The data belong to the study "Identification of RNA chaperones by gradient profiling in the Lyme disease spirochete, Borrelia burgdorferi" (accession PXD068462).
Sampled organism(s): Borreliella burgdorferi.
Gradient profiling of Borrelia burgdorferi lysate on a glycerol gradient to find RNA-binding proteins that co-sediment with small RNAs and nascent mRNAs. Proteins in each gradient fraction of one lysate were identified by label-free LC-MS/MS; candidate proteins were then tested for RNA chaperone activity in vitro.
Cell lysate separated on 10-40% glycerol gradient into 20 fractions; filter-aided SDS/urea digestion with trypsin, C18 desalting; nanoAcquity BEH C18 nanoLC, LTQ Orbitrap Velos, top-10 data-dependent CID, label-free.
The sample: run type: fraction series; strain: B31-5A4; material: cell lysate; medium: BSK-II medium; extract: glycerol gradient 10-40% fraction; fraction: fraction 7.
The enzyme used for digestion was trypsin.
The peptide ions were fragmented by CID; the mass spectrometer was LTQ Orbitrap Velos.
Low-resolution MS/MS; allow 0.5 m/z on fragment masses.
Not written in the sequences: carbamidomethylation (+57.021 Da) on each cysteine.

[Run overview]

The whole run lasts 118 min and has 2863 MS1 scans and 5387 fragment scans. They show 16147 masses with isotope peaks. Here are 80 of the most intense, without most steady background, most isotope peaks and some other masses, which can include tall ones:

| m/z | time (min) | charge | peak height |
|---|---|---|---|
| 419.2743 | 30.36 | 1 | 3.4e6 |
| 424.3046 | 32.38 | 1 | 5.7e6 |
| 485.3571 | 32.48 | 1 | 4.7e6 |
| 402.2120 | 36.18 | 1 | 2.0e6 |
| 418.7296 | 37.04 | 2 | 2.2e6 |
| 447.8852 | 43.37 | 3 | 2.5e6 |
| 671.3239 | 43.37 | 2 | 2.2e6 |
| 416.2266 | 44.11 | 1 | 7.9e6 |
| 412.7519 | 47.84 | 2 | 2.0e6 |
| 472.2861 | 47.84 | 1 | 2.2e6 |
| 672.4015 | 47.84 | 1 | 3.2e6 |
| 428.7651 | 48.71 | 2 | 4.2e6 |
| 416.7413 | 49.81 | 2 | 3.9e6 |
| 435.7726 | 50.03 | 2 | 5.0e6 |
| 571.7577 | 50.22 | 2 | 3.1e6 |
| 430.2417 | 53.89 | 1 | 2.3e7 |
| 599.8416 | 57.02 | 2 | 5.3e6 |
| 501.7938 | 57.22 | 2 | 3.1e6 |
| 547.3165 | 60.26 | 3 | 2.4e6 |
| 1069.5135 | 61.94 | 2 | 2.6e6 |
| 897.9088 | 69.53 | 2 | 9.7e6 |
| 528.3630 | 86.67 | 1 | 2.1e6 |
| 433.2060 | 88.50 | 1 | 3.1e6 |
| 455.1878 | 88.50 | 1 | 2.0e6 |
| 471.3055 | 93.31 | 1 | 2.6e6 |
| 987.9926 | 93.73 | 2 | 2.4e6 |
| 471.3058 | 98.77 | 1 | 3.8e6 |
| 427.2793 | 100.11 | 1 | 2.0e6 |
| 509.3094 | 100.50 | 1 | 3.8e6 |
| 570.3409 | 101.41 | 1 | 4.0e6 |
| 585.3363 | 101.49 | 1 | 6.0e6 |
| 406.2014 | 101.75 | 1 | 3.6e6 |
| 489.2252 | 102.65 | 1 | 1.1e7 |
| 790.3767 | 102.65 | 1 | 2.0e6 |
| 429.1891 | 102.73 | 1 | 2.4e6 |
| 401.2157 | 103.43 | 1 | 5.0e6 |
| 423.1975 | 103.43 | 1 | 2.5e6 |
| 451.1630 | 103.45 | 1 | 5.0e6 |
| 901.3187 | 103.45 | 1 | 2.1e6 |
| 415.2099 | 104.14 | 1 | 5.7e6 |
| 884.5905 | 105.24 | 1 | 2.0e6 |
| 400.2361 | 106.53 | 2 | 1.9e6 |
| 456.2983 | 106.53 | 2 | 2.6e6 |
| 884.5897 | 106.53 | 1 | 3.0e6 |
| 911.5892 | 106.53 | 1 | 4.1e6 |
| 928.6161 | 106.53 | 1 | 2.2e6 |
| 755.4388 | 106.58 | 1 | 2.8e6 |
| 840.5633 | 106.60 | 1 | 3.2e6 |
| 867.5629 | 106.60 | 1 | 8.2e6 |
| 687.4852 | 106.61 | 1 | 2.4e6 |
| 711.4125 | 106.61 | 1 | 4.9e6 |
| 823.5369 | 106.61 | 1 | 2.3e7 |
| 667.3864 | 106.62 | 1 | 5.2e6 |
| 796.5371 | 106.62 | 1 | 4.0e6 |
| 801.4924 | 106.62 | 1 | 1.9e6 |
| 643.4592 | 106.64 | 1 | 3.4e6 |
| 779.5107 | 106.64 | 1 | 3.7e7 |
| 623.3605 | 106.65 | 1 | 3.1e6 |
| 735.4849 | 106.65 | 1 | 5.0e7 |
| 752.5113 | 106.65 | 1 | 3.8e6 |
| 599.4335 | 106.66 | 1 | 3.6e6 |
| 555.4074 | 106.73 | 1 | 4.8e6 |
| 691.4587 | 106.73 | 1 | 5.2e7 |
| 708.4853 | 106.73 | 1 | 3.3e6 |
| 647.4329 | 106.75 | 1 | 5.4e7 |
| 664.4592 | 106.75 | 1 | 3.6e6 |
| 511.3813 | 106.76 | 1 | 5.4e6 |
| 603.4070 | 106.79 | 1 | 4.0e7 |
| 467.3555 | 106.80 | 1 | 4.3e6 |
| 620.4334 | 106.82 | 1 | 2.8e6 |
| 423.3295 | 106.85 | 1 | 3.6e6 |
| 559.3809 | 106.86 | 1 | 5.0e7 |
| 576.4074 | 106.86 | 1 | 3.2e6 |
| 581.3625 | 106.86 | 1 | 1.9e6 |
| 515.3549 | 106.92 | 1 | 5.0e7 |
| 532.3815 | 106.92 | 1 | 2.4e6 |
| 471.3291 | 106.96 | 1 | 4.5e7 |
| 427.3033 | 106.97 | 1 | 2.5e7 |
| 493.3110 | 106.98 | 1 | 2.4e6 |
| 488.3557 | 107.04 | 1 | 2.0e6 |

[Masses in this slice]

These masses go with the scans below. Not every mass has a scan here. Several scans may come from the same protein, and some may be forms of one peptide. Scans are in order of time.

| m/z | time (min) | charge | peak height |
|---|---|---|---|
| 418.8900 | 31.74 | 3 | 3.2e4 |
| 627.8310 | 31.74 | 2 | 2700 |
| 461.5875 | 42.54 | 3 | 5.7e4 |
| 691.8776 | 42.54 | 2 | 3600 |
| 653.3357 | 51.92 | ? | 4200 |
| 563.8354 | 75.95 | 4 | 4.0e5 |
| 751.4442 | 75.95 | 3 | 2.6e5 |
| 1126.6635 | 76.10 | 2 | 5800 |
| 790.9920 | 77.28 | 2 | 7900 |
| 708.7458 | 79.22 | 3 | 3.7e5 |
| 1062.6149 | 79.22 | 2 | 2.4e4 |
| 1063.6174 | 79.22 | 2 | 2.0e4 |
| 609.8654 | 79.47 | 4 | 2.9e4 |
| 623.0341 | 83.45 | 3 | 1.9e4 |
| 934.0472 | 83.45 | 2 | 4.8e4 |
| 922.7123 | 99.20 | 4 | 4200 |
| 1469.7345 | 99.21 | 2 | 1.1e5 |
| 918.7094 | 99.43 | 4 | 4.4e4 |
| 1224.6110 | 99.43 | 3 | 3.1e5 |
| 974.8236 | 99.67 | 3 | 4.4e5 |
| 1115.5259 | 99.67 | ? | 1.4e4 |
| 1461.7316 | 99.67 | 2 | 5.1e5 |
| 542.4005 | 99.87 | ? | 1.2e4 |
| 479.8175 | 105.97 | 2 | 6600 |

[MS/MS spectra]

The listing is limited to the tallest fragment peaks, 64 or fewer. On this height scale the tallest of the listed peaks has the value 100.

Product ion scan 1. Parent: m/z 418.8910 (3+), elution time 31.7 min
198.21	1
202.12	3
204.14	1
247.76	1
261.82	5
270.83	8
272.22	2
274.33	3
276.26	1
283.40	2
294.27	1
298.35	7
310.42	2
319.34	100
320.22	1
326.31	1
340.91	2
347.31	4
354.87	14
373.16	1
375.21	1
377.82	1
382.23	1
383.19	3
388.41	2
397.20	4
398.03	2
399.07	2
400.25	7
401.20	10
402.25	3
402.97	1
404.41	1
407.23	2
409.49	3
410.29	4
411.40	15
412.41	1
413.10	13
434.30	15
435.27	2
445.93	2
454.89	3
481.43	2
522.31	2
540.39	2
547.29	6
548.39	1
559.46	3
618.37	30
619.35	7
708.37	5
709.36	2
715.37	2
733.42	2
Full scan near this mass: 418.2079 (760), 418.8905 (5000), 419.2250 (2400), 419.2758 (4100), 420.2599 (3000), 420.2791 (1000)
Best candidate: HRVEDALSATR (confidence 0.99)
Peak assignments:
198.21	1	?
202.12	3	?
204.14	1	?
247.76	1	?
261.82	5	b4++
270.83	8	?
272.22	2	?
274.33	3	y5++
276.26	1	?
283.40	2	?
294.27	1	?
298.35	7	?
310.42	2	?
319.34	100	b5++
320.22	1	?
326.31	1	?
340.91	2	?
347.31	4	y3+
354.87	14	b6++
373.16	1	?
375.21	1	?
377.82	1	?
382.23	1	?
383.19	3	?
388.41	2	?
397.20	4	?
398.03	2	?
399.07	2	?
400.25	7	?
401.20	10	?
402.25	3	?
402.97	1	?
404.41	1	?
407.23	2	?
409.49	3	?
410.29	4	?
411.40	15	b7++
412.41	1	?
413.10	13	precursor-H2O+++
434.30	15	y4+
435.27	2	y4+ M+1
445.93	2	?
454.89	3	b8++
481.43	2	?
522.31	2	?
540.39	2	?
547.29	6	y5+
548.39	1	y5+ M+1
559.46	3	y10++
618.37	30	y6+
619.35	7	?
708.37	5	b6+
709.36	2	b6+ M+1
715.37	2	?
733.42	2	?

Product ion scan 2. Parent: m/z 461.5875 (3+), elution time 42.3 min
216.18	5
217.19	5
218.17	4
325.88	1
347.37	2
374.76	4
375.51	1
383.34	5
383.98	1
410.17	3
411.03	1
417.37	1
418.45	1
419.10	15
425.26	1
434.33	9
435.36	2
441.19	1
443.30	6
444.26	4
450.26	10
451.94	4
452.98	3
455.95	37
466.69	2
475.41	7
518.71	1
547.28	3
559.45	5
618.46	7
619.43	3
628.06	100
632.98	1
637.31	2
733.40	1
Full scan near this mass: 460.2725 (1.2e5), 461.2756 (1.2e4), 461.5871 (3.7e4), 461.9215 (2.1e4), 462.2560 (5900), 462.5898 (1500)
Compared with scan 1, this peptide measures about 128.09 Da heavier. Shared peaks include that scan's y4+, y5+, y6+ and y10++. Shifted by that mass, divided by the ion's charge: that scan's b5++ to 383.34 (b6++ here), b7++ to 475.41 (b8++ here).
Best candidate: KHRVEDALSATR (confidence 0.99)
Peak assignments:
216.18	5	?
217.19	5	?
218.17	4	?
325.88	1	?
347.37	2	?
374.76	4	?
375.51	1	?
383.34	5	b6++
383.98	1	?
410.17	3	?
411.03	1	?
417.37	1	?
418.45	1	?
419.10	15	b7++ or y11+++
425.26	1	?
434.33	9	y4+
435.36	2	y4+ M+1
441.19	1	?
443.30	6	?
444.26	4	?
450.26	10	?
451.94	4	?
452.98	3	?
455.95	37	precursor-H2O+++
466.69	2	?
475.41	7	b8++
518.71	1	?
547.28	3	y5+
559.45	5	y10++
618.46	7	y6+
619.43	3	y6+ M+1
628.06	100	y11++
632.98	1	?
637.31	2	?
733.40	1	?

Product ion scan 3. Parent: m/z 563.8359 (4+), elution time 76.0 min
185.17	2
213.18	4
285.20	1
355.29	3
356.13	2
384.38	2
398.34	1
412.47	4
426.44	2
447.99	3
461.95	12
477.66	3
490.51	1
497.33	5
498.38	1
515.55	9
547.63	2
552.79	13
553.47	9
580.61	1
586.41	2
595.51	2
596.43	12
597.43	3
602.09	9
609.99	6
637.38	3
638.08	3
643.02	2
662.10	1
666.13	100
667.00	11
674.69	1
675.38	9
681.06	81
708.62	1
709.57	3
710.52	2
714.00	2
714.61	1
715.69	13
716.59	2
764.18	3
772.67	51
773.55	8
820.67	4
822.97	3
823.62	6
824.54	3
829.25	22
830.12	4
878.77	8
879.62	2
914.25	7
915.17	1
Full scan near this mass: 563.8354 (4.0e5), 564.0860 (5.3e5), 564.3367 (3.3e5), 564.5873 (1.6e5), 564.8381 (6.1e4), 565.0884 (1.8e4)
Best candidate: LVGGVAVINVGAVTEVELKEKK (confidence 0.99)
Peak assignments:
185.17	2	a2+
213.18	4	b2+
285.20	1	?
355.29	3	?
356.13	2	?
384.38	2	?
398.34	1	?
412.47	4	?
426.44	2	?
447.99	3	?
461.95	12	b10++
477.66	3	?
490.51	1	?
497.33	5	b6+
498.38	1	b6+ M+1
515.55	9	y14+++
547.63	2	?
552.79	13	?
553.47	9	y15+++
580.61	1	?
586.41	2	?
595.51	2	?
596.43	12	b7+
597.43	3	b7+ M+1
602.09	9	y10++
609.99	6	?
637.38	3	y11++
638.08	3	?
643.02	2	?
662.10	1	?
666.13	100	y12++
667.00	11	?
674.69	1	?
675.38	9	?
681.06	81	y20+++
708.62	1	?
709.57	3	b8+
710.52	2	?
714.00	2	?
714.61	1	?
715.69	13	y13++
716.59	2	?
764.18	3	?
772.67	51	y14++
773.55	8	?
820.67	4	?
822.97	3	?
823.62	6	b9+
824.54	3	b9+ M+1
829.25	22	y15++
830.12	4	?
878.77	8	y16++
879.62	2	?
914.25	7	y17++
915.17	1	?

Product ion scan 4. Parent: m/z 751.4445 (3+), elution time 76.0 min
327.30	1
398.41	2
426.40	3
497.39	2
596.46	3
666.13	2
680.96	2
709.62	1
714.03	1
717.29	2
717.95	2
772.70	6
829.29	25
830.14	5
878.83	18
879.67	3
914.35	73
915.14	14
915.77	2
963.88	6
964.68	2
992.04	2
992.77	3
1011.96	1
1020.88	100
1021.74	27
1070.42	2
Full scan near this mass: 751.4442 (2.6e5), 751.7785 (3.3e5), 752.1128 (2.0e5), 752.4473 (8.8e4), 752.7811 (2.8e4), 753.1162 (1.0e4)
The same neutral mass as scan 3, at another charge and at about the same time. The peaks in common include that scan's b6+, b7+, y14++, y15++, y16++, y17++ and y20+++.
Best candidate: LVGGVAVINVGAVTEVELKEKK (confidence 0.90)
Peak assignments:
327.30	1	b4+
398.41	2	a5+
426.40	3	b5+
497.39	2	b6+
596.46	3	b7+
666.13	2	?
680.96	2	y20+++
709.62	1	?
714.03	1	?
717.29	2	?
717.95	2	?
772.70	6	y14++
829.29	25	y15++
830.14	5	?
878.83	18	y16++
879.67	3	?
914.35	73	y17++
915.14	14	?
915.77	2	?
963.88	6	y18++
964.68	2	?
992.04	2	y19++
992.77	3	?
1011.96	1	?
1020.88	100	y20++
1021.74	27	?
1070.42	2	y21++

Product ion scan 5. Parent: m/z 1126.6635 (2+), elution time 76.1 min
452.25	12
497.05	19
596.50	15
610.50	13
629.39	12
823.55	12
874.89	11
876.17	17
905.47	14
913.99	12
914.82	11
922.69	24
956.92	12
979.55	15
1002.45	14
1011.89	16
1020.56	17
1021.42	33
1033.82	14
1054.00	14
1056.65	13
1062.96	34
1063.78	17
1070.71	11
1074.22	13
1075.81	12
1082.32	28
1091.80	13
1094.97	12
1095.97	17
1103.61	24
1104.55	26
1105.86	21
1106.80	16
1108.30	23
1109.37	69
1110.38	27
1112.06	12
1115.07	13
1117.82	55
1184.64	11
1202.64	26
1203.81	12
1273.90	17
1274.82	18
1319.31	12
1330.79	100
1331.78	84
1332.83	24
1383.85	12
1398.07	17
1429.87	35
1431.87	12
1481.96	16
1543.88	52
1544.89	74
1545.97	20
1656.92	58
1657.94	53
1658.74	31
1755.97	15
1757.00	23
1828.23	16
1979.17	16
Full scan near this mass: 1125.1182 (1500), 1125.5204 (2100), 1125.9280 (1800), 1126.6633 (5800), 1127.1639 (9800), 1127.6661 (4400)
The same neutral mass as scan 4, at another charge and at about the same time. Recurring here: scan 4's b7+, y17++ and y20++.
Best candidate: LVGGVAVINVGAVTEVELKEKK (confidence 0.99)
Peak assignments:
452.25	12	?
497.05	19	?
596.50	15	b7+
610.50	13	?
629.39	12	?
823.55	12	b9+
874.89	11	?
876.17	17	?
905.47	14	b10-NH3+
913.99	12	y17++
914.82	11	?
922.69	24	b10+
956.92	12	?
979.55	15	b11+
1002.45	14	y8+
1011.89	16	?
1020.56	17	y20++
1021.42	33	?
1033.82	14	?
1054.00	14	?
1056.65	13	?
1062.96	34	?
1063.78	17	?
1070.71	11	?
1074.22	13	?
1075.81	12	?
1082.32	28	?
1091.80	13	?
1094.97	12	?
1095.97	17	?
1103.61	24	y9+
1104.55	26	?
1105.86	21	?
1106.80	16	?
1108.30	23	?
1109.37	69	?
1110.38	27	?
1112.06	12	?
1115.07	13	?
1117.82	55	precursor-H2O++
1184.64	11	y10-H2O+
1202.64	26	y10+
1203.81	12	y10+ M+1
1273.90	17	?
1274.82	18	?
1319.31	12	?
1330.79	100	y12+
1331.78	84	y12+ M+1
1332.83	24	?
1383.85	12	?
1398.07	17	?
1429.87	35	y13+
1431.87	12	?
1481.96	16	?
1543.88	52	y14+
1544.89	74	?
1545.97	20	?
1656.92	58	y15+
1657.94	53	y15+ M+1
1658.74	31	?
1755.97	15	y16+
1757.00	23	?
1828.23	16	?
1979.17	16	?

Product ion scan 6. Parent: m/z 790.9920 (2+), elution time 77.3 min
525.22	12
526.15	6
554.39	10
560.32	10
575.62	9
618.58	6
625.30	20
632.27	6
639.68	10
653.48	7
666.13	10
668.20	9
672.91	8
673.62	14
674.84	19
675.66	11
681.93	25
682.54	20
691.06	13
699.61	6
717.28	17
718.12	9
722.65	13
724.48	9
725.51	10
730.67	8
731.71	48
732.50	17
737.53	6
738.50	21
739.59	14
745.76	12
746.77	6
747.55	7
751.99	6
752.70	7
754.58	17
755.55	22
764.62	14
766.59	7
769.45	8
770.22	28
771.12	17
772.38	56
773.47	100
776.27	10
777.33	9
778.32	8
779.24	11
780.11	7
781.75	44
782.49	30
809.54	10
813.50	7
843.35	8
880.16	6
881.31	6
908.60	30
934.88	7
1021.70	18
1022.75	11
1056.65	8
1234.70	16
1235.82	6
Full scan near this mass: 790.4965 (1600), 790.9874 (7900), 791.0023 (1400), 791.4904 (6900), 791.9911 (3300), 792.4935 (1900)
Best candidate: LAKLVGGVAVINVGAVT (confidence 0.99)
Peak assignments:
525.22	12	b5+
526.15	6	?
554.39	10	a6+
560.32	10	y6+
575.62	9	?
618.58	6	?
625.30	20	?
632.27	6	?
639.68	10	?
653.48	7	?
666.13	10	?
668.20	9	?
672.91	8	?
673.62	14	?
674.84	19	?
675.66	11	?
681.93	25	?
682.54	20	?
691.06	13	?
699.61	6	?
717.28	17	?
718.12	9	?
722.65	13	?
724.48	9	?
725.51	10	?
730.67	8	?
731.71	48	b16++
732.50	17	?
737.53	6	?
738.50	21	b8+
739.59	14	?
745.76	12	?
746.77	6	?
747.55	7	?
751.99	6	?
752.70	7	?
754.58	17	?
755.55	22	?
764.62	14	?
766.59	7	?
769.45	8	?
770.22	28	?
771.12	17	?
772.38	56	y8+
773.47	100	?
776.27	10	?
777.33	9	?
778.32	8	?
779.24	11	?
780.11	7	?
781.75	44	precursor-H2O++
782.49	30	?
809.54	10	b9+
813.50	7	?
843.35	8	y9+
880.16	6	?
881.31	6	?
908.60	30	b10+
934.88	7	?
1021.70	18	b11+
1022.75	11	b11+ M+1
1056.65	8	y12+
1234.70	16	b13+
1235.82	6	b13+ M+1

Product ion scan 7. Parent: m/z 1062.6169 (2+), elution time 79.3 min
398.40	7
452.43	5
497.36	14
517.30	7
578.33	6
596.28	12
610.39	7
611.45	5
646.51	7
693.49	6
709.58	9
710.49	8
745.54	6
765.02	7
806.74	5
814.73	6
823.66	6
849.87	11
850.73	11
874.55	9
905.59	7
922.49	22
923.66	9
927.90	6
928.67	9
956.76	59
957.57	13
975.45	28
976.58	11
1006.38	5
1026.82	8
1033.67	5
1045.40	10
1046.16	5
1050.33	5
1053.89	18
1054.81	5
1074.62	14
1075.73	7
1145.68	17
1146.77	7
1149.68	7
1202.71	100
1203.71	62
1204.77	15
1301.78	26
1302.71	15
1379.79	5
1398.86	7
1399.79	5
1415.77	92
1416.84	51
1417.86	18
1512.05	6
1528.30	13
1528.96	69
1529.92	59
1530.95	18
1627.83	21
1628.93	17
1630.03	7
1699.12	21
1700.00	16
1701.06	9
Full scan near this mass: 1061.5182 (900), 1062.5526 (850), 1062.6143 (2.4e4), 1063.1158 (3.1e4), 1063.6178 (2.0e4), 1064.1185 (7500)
Compared with scan 4, the neutral mass is about 128.09 Da lighter. Shared peaks include scan 4's b6+ and b7+. Moved by the same mass, divided by the ion's charge: that scan's y15++ to 765.02 (y14++ here), y16++ to 814.73 (y15++ here), y17++ to 849.87 (y16++ here), y20++ to 956.76 (y19++ here), y21++ to 1006.38 (y20++ here).
Best candidate: LVGGVAVINVGAVTEVELKEK (confidence 0.99)
Peak assignments:
398.40	7	a5+
452.43	5	?
497.36	14	b6+
517.30	7	y4+
578.33	6	b7-H2O+
596.28	12	b7+
610.39	7	?
611.45	5	?
646.51	7	y5+
693.49	6	?
709.58	9	b8+
710.49	8	?
745.54	6	y6+
765.02	7	y14++
806.74	5	?
814.73	6	y15++
823.66	6	b9+
849.87	11	y16++
850.73	11	?
874.55	9	y7+
905.59	7	b10-NH3+
922.49	22	b10+
923.66	9	b10+ M+1
927.90	6	?
928.67	9	?
956.76	59	y19++
957.57	13	?
975.45	28	y8+
976.58	11	y8+ M+1
1006.38	5	y20++
1026.82	8	?
1033.67	5	b12-NH3+
1045.40	10	?
1046.16	5	?
1050.33	5	?
1053.89	18	precursor-H2O++
1054.81	5	?
1074.62	14	y9+
1075.73	7	y9+ M+1
1145.68	17	y10+
1146.77	7	y10+ M+1
1149.68	7	b13+
1202.71	100	y11+
1203.71	62	y11+ M+1
1204.77	15	?
1301.78	26	y12+
1302.71	15	y12+ M+1
1379.79	5	b15+
1398.86	7	y13-NH3+
1399.79	5	y13-NH3+ M+1
1415.77	92	y13+
1416.84	51	y13+ M+1
1417.86	18	?
1512.05	6	?
1528.30	13	?
1528.96	69	y14+
1529.92	59	y14+ M+1
1530.95	18	?
1627.83	21	y15+
1628.93	17	y15+ M+1
1630.03	7	?
1699.12	21	y16+
1700.00	16	y16+ M+1
1701.06	9	?

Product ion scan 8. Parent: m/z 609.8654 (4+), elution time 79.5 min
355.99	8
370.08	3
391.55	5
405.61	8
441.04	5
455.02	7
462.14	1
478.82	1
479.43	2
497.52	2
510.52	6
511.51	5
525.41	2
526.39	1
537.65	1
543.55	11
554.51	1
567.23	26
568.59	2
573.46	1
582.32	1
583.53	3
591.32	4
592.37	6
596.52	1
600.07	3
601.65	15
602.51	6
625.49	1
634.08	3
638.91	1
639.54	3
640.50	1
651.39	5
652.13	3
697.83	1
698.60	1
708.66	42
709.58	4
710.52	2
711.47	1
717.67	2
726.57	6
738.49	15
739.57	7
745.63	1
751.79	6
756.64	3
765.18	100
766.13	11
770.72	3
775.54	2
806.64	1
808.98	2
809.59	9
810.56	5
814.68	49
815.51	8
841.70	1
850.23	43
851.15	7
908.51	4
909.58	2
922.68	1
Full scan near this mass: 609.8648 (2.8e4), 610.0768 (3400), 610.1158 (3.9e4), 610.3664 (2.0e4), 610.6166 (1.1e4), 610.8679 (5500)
Compared with scan 7, the neutral mass is about 312.21 Da heavier. Recurring here: scan 7's y14++, y15++ and y16++. Shifted by that mass: scan 7's b6+ to 809.59 (b9+ here), b7+ to 908.51 (b10+ here).
Best candidate: LAKLVGGVAVINVGAVTEVELKEK (confidence 0.99)
Peak assignments:
355.99	8	?
370.08	3	?
391.55	5	?
405.61	8	b9++
441.04	5	?
455.02	7	?
462.14	1	?
478.82	1	?
479.43	2	?
497.52	2	?
510.52	6	?
511.51	5	?
525.41	2	?
526.39	1	?
537.65	1	?
543.55	11	y15+++
554.51	1	?
567.23	26	y16+++
568.59	2	b12++
573.46	1	?
582.32	1	?
583.53	3	?
591.32	4	?
592.37	6	?
596.52	1	?
600.07	3	?
601.65	15	y11++
602.51	6	?
625.49	1	?
634.08	3	?
638.91	1	?
639.54	3	b7+
640.50	1	b7+ M+1
651.39	5	y12++
652.13	3	?
697.83	1	?
698.60	1	?
708.66	42	y13++
709.58	4	?
710.52	2	?
711.47	1	?
717.67	2	?
726.57	6	?
738.49	15	b8+
739.57	7	b8+ M+1
745.63	1	?
751.79	6	?
756.64	3	?
765.18	100	y14++
766.13	11	?
770.72	3	?
775.54	2	?
806.64	1	?
808.98	2	?
809.59	9	b9+
810.56	5	b9+ M+1
814.68	49	y15++
815.51	8	?
841.70	1	?
850.23	43	y16++
851.15	7	?
908.51	4	b10+
909.58	2	b10+ M+1
922.68	1	?

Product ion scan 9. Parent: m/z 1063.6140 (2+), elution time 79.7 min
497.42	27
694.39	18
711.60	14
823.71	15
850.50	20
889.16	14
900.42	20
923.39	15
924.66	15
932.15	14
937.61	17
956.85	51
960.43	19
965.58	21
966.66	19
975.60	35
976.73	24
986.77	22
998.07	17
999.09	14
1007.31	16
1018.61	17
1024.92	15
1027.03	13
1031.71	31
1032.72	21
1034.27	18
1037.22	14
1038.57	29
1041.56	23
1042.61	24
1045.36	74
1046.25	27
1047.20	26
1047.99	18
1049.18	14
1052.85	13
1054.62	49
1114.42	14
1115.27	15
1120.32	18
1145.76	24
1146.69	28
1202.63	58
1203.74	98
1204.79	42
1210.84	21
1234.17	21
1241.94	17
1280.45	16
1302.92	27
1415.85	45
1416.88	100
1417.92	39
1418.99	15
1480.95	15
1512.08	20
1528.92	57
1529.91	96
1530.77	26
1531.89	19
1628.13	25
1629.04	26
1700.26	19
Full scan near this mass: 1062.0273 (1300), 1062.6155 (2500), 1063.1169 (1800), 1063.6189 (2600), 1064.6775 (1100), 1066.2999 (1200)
Best candidate: LVGGVAVIN[+0.9840]VGAVTEVELKEK via the M+1 peak (confidence 0.75); else none of these (confidence 0.25)
Peak assignments:
497.42	27	b6+
694.39	18	?
711.60	14	?
823.71	15	?
850.50	20	y16++
889.16	14	?
900.42	20	?
923.39	15	?
924.66	15	?
932.15	14	?
937.61	17	?
956.85	51	?
960.43	19	?
965.58	21	?
966.66	19	?
975.60	35	y8+
976.73	24	y8+ M+1
986.77	22	?
998.07	17	?
999.09	14	?
1007.31	16	?
1018.61	17	?
1024.92	15	?
1027.03	13	?
1031.71	31	?
1032.72	21	?
1034.27	18	?
1037.22	14	?
1038.57	29	?
1041.56	23	?
1042.61	24	?
1045.36	74	?
1046.25	27	?
1047.20	26	?
1047.99	18	?
1049.18	14	?
1052.85	13	?
1054.62	49	?
1114.42	14	?
1115.27	15	?
1120.32	18	?
1145.76	24	y10+
1146.69	28	?
1202.63	58	y11+
1203.74	98	?
1204.79	42	?
1210.84	21	?
1234.17	21	?
1241.94	17	?
1280.45	16	?
1302.92	27	?
1415.85	45	?
1416.88	100	y13+
1417.92	39	y13+ M+1
1418.99	15	?
1480.95	15	?
1512.08	20	?
1528.92	57	?
1529.91	96	y14+
1530.77	26	y14+ M+1
1531.89	19	?
1628.13	25	?
1629.04	26	y15+
1700.26	19	?

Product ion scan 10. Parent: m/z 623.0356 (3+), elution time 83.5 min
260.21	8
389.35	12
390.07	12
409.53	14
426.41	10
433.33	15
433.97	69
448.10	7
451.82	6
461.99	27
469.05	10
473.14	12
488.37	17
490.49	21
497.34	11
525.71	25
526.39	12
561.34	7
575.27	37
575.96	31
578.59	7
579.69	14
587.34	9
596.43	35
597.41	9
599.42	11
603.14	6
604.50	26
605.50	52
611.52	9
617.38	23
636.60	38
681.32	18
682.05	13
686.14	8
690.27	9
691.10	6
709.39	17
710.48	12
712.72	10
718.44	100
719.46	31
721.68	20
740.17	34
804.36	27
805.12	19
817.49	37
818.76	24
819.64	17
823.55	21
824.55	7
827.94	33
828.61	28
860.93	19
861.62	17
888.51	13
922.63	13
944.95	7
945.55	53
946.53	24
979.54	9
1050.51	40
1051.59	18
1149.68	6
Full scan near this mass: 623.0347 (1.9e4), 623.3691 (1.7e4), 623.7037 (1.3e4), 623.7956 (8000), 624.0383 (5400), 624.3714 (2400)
Compared with scan 7, this peptide measures about 257.13 Da lighter. The peaks in common include scan 7's b6+, b7+, b8+, b9+, b10+ and b13+. Moved by the same mass: that scan's y4+ to 260.21 (y2+ here), y5+ to 389.35 (y3+ here), y6+ to 488.37 (y4+ here), y7+ to 617.38 (y5+ here), y8+ to 718.44 (y6+ here).
Best candidate: LVGGVAVINVGAVTEVELK (confidence 0.99)
Peak assignments:
260.21	8	y2+
389.35	12	y3+
390.07	12	?
409.53	14	?
426.41	10	b5+
433.33	15	?
433.97	69	?
448.10	7	?
451.82	6	?
461.99	27	b10++
469.05	10	?
473.14	12	?
488.37	17	y4+
490.49	21	b11++
497.34	11	b6+
525.71	25	b12++
526.39	12	?
561.34	7	?
575.27	37	b13++
575.96	31	?
578.59	7	?
579.69	14	?
587.34	9	?
596.43	35	b7+
597.41	9	b7+ M+1
599.42	11	y5-H2O+
603.14	6	?
604.50	26	?
605.50	52	?
611.52	9	?
617.38	23	y5+
636.60	38	y12++
681.32	18	?
682.05	13	?
686.14	8	y13++
690.27	9	?
691.10	6	?
709.39	17	b8+
710.48	12	?
712.72	10	?
718.44	100	y6+
719.46	31	y6+ M+1
721.68	20	y14++
740.17	34	b16++
804.36	27	b17++
805.12	19	?
817.49	37	y7+
818.76	24	?
819.64	17	?
823.55	21	b9+
824.55	7	b9+ M+1
827.94	33	y17++
828.61	28	?
860.93	19	b18++
861.62	17	?
888.51	13	y8+
922.63	13	b10+
944.95	7	?
945.55	53	y9+
946.53	24	y9+ M+1
979.54	9	b11+
1050.51	40	?
1051.59	18	?
1149.68	6	b13+

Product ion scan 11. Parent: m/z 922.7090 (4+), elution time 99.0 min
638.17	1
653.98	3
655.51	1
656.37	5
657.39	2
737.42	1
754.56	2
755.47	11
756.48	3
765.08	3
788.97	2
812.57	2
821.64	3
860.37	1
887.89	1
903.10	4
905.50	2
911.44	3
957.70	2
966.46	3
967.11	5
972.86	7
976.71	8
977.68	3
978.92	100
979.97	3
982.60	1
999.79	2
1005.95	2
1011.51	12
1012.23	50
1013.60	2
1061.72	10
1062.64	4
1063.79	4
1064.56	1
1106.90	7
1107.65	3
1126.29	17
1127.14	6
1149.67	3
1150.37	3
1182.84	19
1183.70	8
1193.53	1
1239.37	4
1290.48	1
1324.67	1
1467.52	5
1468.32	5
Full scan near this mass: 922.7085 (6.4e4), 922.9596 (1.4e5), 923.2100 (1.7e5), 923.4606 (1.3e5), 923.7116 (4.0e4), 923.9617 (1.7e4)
Best candidate: AAVEEGVVPGGGSTLIEVAM[+15.9949]YLDTIDTSKLSYEEK (confidence 0.99)
Peak assignments:
638.17	1	?
653.98	3	?
655.51	1	?
656.37	5	b7+
657.39	2	b7+ M+1
737.42	1	?
754.56	2	?
755.47	11	b8+
756.48	3	b8+ M+1
765.08	3	y13++
788.97	2	?
812.57	2	?
821.64	3	y14++
860.37	1	?
887.89	1	?
903.10	4	y15++
905.50	2	?
911.44	3	?
957.70	2	?
966.46	3	?
967.11	5	?
972.86	7	?
976.71	8	y16++
977.68	3	?
978.92	100	y27+++
979.97	3	?
982.60	1	?
999.79	2	?
1005.95	2	?
1011.51	12	y28+++
1012.23	50	y17++
1013.60	2	?
1061.72	10	y18++
1062.64	4	?
1063.79	4	?
1064.56	1	?
1106.90	7	?
1107.65	3	?
1126.29	17	y19++
1127.14	6	?
1149.67	3	?
1150.37	3	?
1182.84	19	y20++ or y33+++
1183.70	8	?
1193.53	1	?
1239.37	4	y21++
1290.48	1	?
1324.67	1	?
1467.52	5	y27++
1468.32	5	?

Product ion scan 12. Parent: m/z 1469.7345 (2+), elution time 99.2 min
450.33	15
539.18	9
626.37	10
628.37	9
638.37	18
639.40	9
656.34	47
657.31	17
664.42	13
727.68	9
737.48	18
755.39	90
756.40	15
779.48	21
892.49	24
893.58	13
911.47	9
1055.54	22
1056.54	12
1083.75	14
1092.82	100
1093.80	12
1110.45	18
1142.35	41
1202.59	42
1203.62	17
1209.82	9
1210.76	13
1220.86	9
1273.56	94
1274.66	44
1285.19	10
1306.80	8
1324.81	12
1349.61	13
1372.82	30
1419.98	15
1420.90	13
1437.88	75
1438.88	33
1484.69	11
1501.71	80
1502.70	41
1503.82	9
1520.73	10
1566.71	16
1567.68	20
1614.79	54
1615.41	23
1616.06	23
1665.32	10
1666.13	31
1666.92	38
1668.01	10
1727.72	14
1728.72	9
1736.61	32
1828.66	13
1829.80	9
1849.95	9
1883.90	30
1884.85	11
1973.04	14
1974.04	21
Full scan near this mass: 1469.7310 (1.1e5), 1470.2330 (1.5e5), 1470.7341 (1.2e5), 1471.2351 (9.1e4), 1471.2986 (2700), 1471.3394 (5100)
Against scan 11, this peptide measures about 749.35 Da lighter. The peaks in common include that scan's b7+ and b8+. Moved by the same mass, divided by the ion's charge: scan 11's y27++ to 1092.82 (y21++ here).
Best candidate: AAVEEGVVPGGGSTLIEVAM[+15.9949]YLDTIDTSK (confidence 0.99)
Peak assignments:
450.33	15	y4+
539.18	9	b6-H2O+
626.37	10	?
628.37	9	a7+
638.37	18	b7-H2O+
639.40	9	b7-H2O+ M+1
656.34	47	b7+
657.31	17	b7+ M+1
664.42	13	y6+
727.68	9	?
737.48	18	b8-H2O+
755.39	90	b8+
756.40	15	b8+ M+1
779.48	21	y7+
892.49	24	y8+
893.58	13	y8+ M+1
911.47	9	?
1055.54	22	y9+
1056.54	12	y9+ M+1
1083.75	14	y21-H2O++
1092.82	100	y21++
1093.80	12	?
1110.45	18	b13+
1142.35	41	y22++
1202.59	42	y10+
1203.62	17	y10+ M+1
1209.82	9	?
1210.76	13	?
1220.86	9	?
1273.56	94	y11+
1274.66	44	y11+ M+1
1285.19	10	?
1306.80	8	?
1324.81	12	b15+
1349.61	13	?
1372.82	30	y12+
1419.98	15	?
1420.90	13	?
1437.88	75	b16+
1438.88	33	b16+ M+1
1484.69	11	y13-NH3+
1501.71	80	y13+
1502.70	41	y13+ M+1
1503.82	9	?
1520.73	10	?
1566.71	16	b17+
1567.68	20	b17+ M+1
1614.79	54	y14+
1615.41	23	?
1616.06	23	?
1665.32	10	?
1666.13	31	?
1666.92	38	?
1668.01	10	?
1727.72	14	?
1728.72	9	?
1736.61	32	?
1828.66	13	?
1829.80	9	?
1849.95	9	?
1883.90	30	b20+
1884.85	11	b20+ M+1
1973.04	14	y18+
1974.04	21	?

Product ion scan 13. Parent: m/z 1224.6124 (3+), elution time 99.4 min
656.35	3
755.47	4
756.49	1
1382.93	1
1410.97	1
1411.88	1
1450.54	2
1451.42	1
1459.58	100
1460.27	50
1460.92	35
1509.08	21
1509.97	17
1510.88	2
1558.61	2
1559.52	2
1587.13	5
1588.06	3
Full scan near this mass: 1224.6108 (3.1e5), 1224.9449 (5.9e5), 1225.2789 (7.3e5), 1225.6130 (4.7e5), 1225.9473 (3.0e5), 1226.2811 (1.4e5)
Compared with scan 11, the neutral mass is about 15.99 Da lighter. Recurring here: that scan's b7+ and b8+. Moved by the same mass, divided by the ion's charge: scan 11's y27++ to 1459.58.
Best candidate: AAVEEGVVPGGGSTLIEVAMYLDTIDTSKLSYEEK (confidence 0.60); else none of these (confidence 0.40)
Peak assignments:
656.35	3	b7+
755.47	4	b8+
756.49	1	b8+ M+1
1382.93	1	?
1410.97	1	?
1411.88	1	?
1450.54	2	?
1451.42	1	?
1459.58	100	y27++
1460.27	50	?
1460.92	35	?
1509.08	21	y28++ or b30++
1509.97	17	?
1510.88	2	?
1558.61	2	?
1559.52	2	?
1587.13	5	y30++
1588.06	3	?

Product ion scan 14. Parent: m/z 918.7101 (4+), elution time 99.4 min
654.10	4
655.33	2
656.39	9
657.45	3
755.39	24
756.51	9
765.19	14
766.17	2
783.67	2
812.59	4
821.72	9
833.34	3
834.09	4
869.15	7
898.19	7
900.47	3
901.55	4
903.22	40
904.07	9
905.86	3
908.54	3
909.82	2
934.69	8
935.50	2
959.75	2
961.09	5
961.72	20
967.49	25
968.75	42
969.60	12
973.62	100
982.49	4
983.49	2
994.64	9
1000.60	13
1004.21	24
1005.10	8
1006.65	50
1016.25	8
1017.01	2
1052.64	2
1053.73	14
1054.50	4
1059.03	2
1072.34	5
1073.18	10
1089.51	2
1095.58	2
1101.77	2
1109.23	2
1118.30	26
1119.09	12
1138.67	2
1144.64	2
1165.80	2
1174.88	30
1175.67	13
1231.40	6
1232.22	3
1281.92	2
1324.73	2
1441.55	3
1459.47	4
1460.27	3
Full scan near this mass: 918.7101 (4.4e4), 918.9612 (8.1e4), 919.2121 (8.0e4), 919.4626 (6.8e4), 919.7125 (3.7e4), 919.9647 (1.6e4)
Against scan 11, this peptide measures about 16.00 Da lighter. Recurring here: scan 11's b7+, b8+ and y13++. Moved by the same mass, divided by the ion's charge: scan 11's y16++ to 968.75, y17++ to 1004.21, y18++ to 1053.73, y19++ to 1118.30, y21++ to 1231.40.
Best candidate: AAVEEGVVPGGGSTLIEVAMYLDTIDTSKLSYEEK (confidence 0.90)
Peak assignments:
654.10	4	?
655.33	2	?
656.39	9	b7+
657.45	3	b7+ M+1
755.39	24	b8+
756.51	9	b8+ M+1
765.19	14	y13++
766.17	2	?
783.67	2	?
812.59	4	?
821.72	9	?
833.34	3	b18++
834.09	4	?
869.15	7	b19++
898.19	7	?
900.47	3	?
901.55	4	?
903.22	40	y15++ or y24+++
904.07	9	?
905.86	3	?
908.54	3	?
909.82	2	?
934.69	8	b20++
935.50	2	?
959.75	2	?
961.09	5	?
961.72	20	?
967.49	25	?
968.75	42	y16++
969.60	12	?
973.62	100	y27+++
982.49	4	?
983.49	2	?
994.64	9	?
1000.60	13	?
1004.21	24	y17++
1005.10	8	?
1006.65	50	?
1016.25	8	b21++
1017.01	2	?
1052.64	2	?
1053.73	14	y18++
1054.50	4	?
1059.03	2	?
1072.34	5	?
1073.18	10	?
1089.51	2	?
1095.58	2	?
1101.77	2	?
1109.23	2	?
1118.30	26	y19++
1119.09	12	?
1138.67	2	?
1144.64	2	?
1165.80	2	?
1174.88	30	y20++
1175.67	13	?
1231.40	6	y21++
1232.22	3	?
1281.92	2	?
1324.73	2	?
1441.55	3	?
1459.47	4	y27++
1460.27	3	?

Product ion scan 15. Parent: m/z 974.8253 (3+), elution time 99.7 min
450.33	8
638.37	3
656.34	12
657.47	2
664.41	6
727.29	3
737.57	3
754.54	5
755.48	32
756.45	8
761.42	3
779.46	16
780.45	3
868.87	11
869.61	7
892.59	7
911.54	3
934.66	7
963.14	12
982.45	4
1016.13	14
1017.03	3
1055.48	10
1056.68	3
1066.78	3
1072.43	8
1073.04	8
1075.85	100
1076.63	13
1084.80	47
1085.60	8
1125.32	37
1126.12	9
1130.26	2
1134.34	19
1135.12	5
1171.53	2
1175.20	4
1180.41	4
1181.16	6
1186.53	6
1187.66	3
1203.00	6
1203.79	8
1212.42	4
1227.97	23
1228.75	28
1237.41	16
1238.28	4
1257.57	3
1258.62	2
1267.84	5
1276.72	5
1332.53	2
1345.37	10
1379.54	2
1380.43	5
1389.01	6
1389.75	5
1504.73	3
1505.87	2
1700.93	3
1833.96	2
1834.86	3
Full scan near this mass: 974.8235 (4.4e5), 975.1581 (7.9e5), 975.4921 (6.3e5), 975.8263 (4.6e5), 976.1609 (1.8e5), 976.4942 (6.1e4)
Compared with scan 12, this peptide measures about 16.00 Da lighter. Recurring here: that scan's b7+, b8+, y4+, y6+, y7+, y8+ and y9+. Moved by the same mass, divided by the ion's charge: that scan's y10+ to 1186.53, y11+ to 1257.57, y21++ to 1084.80, y22++ to 1134.34.
Best candidate: AAVEEGVVPGGGSTLIEVAMYLDTIDTSK (confidence 0.90)
Peak assignments:
450.33	8	y4+
638.37	3	b7-H2O+
656.34	12	b7+
657.47	2	b7+ M+1
664.41	6	y6+
727.29	3	?
737.57	3	?
754.54	5	?
755.48	32	b8+
756.45	8	b8+ M+1
761.42	3	y7-H2O+
779.46	16	y7+
780.45	3	y7+ M+1
868.87	11	b19++
869.61	7	?
892.59	7	y8+
911.54	3	?
934.66	7	b20++
963.14	12	?
982.45	4	?
1016.13	14	b21++
1017.03	3	?
1055.48	10	y9+
1056.68	3	?
1066.78	3	?
1072.43	8	b22++
1073.04	8	?
1075.85	100	y21-H2O++
1076.63	13	?
1084.80	47	y21++
1085.60	8	?
1125.32	37	y22-H2O++
1126.12	9	?
1130.26	2	b23++
1134.34	19	y22++
1135.12	5	?
1171.53	2	?
1175.20	4	?
1180.41	4	?
1181.16	6	?
1186.53	6	y10+
1187.66	3	y10+ M+1
1203.00	6	?
1203.79	8	?
1212.42	4	y24++
1227.97	23	?
1228.75	28	?
1237.41	16	b25++
1238.28	4	?
1257.57	3	y11+
1258.62	2	y11+ M+1
1267.84	5	y25-H2O++
1276.72	5	y25++
1332.53	2	?
1345.37	10	b27++
1379.54	2	?
1380.43	5	?
1389.01	6	?
1389.75	5	?
1504.73	3	?
1505.87	2	?
1700.93	3	?
1833.96	2	?
1834.86	3	?

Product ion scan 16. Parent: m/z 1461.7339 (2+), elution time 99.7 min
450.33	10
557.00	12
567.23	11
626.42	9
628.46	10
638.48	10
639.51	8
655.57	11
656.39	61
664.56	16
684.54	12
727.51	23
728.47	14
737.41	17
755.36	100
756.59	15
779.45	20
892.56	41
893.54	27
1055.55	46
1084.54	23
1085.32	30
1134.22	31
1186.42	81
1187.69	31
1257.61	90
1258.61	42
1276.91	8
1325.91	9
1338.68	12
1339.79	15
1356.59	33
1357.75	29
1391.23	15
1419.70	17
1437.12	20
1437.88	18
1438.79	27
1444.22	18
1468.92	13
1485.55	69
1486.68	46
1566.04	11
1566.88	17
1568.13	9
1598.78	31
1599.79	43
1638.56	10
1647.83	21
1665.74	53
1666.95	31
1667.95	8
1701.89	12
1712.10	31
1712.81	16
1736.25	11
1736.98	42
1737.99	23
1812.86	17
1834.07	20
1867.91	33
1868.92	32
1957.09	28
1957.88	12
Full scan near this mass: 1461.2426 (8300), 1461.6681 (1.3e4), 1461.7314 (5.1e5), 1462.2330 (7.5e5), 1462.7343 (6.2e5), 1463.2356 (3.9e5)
The same neutral mass as scan 15, at another charge and at about the same time. Shared peaks include scan 15's y7+, y8+, y9+, y10+, y11+, y21++, y22++ and y25++.
Best candidate: AAVEEGVVPGGGSTLIEVAMYLDTIDTSK (confidence 0.99)
Peak assignments:
450.33	10	y4+
557.00	12	?
567.23	11	?
626.42	9	?
628.46	10	a7+
638.48	10	b7-H2O+
639.51	8	?
655.57	11	?
656.39	61	b7+
664.56	16	y6+
684.54	12	?
727.51	23	a8+
728.47	14	?
737.41	17	b8-H2O+
755.36	100	b8+
756.59	15	?
779.45	20	y7+
892.56	41	y8+
893.54	27	y8+ M+1
1055.55	46	y9+
1084.54	23	y21++
1085.32	30	?
1134.22	31	y22++
1186.42	81	y10+
1187.69	31	?
1257.61	90	y11+
1258.61	42	y11+ M+1
1276.91	8	y25++
1325.91	9	?
1338.68	12	y12-H2O+
1339.79	15	y12-NH3+
1356.59	33	y12+
1357.75	29	y12+ M+1
1391.23	15	?
1419.70	17	b16-H2O+
1437.12	20	?
1437.88	18	?
1438.79	27	?
1444.22	18	?
1468.92	13	?
1485.55	69	y13+
1486.68	46	y13+ M+1
1566.04	11	?
1566.88	17	b17+
1568.13	9	?
1598.78	31	y14+
1599.79	43	?
1638.56	10	?
1647.83	21	b18-H2O+
1665.74	53	b18+
1666.95	31	?
1667.95	8	?
1701.89	12	?
1712.10	31	y15+
1712.81	16	?
1736.25	11	?
1736.98	42	b19+
1737.99	23	b19+ M+1
1812.86	17	y16+
1834.07	20	?
1867.91	33	b20+
1868.92	32	b20+ M+1
1957.09	28	y18+
1957.88	12	?

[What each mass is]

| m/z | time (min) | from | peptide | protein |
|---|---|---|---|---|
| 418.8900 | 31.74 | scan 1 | HRVEDALSATR | groEL |
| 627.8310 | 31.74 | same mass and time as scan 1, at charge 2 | HRVEDALSATR | groEL |
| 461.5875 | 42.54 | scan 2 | KHRVEDALSATR | groEL |
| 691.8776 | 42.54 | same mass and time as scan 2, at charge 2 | KHRVEDALSATR | groEL |
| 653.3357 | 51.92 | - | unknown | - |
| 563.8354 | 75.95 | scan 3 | LVGGVAVINVGAVTEVELKEKK | groEL |
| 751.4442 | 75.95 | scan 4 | LVGGVAVINVGAVTEVELKEKK | groEL |
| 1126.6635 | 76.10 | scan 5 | LVGGVAVINVGAVTEVELKEKK | groEL |
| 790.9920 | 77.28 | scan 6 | LAKLVGGVAVINVGAVT | groEL |
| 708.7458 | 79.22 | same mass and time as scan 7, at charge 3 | LVGGVAVINVGAVTEVELKEK | groEL |
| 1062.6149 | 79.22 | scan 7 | LVGGVAVINVGAVTEVELKEK | groEL |
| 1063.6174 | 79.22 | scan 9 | LVGGVAVIN[+0.9840]VGAVTEVELKEK via the M+1 peak (uncertain) | groEL, if the peptide is right |
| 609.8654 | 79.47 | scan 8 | LAKLVGGVAVINVGAVTEVELKEK | groEL |
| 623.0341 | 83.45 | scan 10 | LVGGVAVINVGAVTEVELK | groEL |
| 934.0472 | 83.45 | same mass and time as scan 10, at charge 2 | LVGGVAVINVGAVTEVELK | groEL |
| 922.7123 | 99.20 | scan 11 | AAVEEGVVPGGGSTLIEVAM[+15.9949]YLDTIDTSKLSYEEK | groEL |
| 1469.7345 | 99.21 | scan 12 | AAVEEGVVPGGGSTLIEVAM[+15.9949]YLDTIDTSK | groEL |
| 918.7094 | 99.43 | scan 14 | AAVEEGVVPGGGSTLIEVAMYLDTIDTSKLSYEEK | groEL |
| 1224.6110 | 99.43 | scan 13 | AAVEEGVVPGGGSTLIEVAMYLDTIDTSKLSYEEK (uncertain) | groEL, if the peptide is right |
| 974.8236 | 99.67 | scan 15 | AAVEEGVVPGGGSTLIEVAMYLDTIDTSK | groEL |
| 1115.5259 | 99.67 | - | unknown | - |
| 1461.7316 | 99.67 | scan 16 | AAVEEGVVPGGGSTLIEVAMYLDTIDTSK | groEL |
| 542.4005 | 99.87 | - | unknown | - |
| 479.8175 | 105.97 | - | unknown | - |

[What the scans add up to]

- Scans 1, 2, 3, 4, 5, 6, 7, 8, 10, 11, 12, 14, 15 and 16: 9 peptides of Chaperonin GroEL (groEL, P0C923). These scans cover residues 367-437 of its 545 residues. Scans 9 and 13 may belong here too.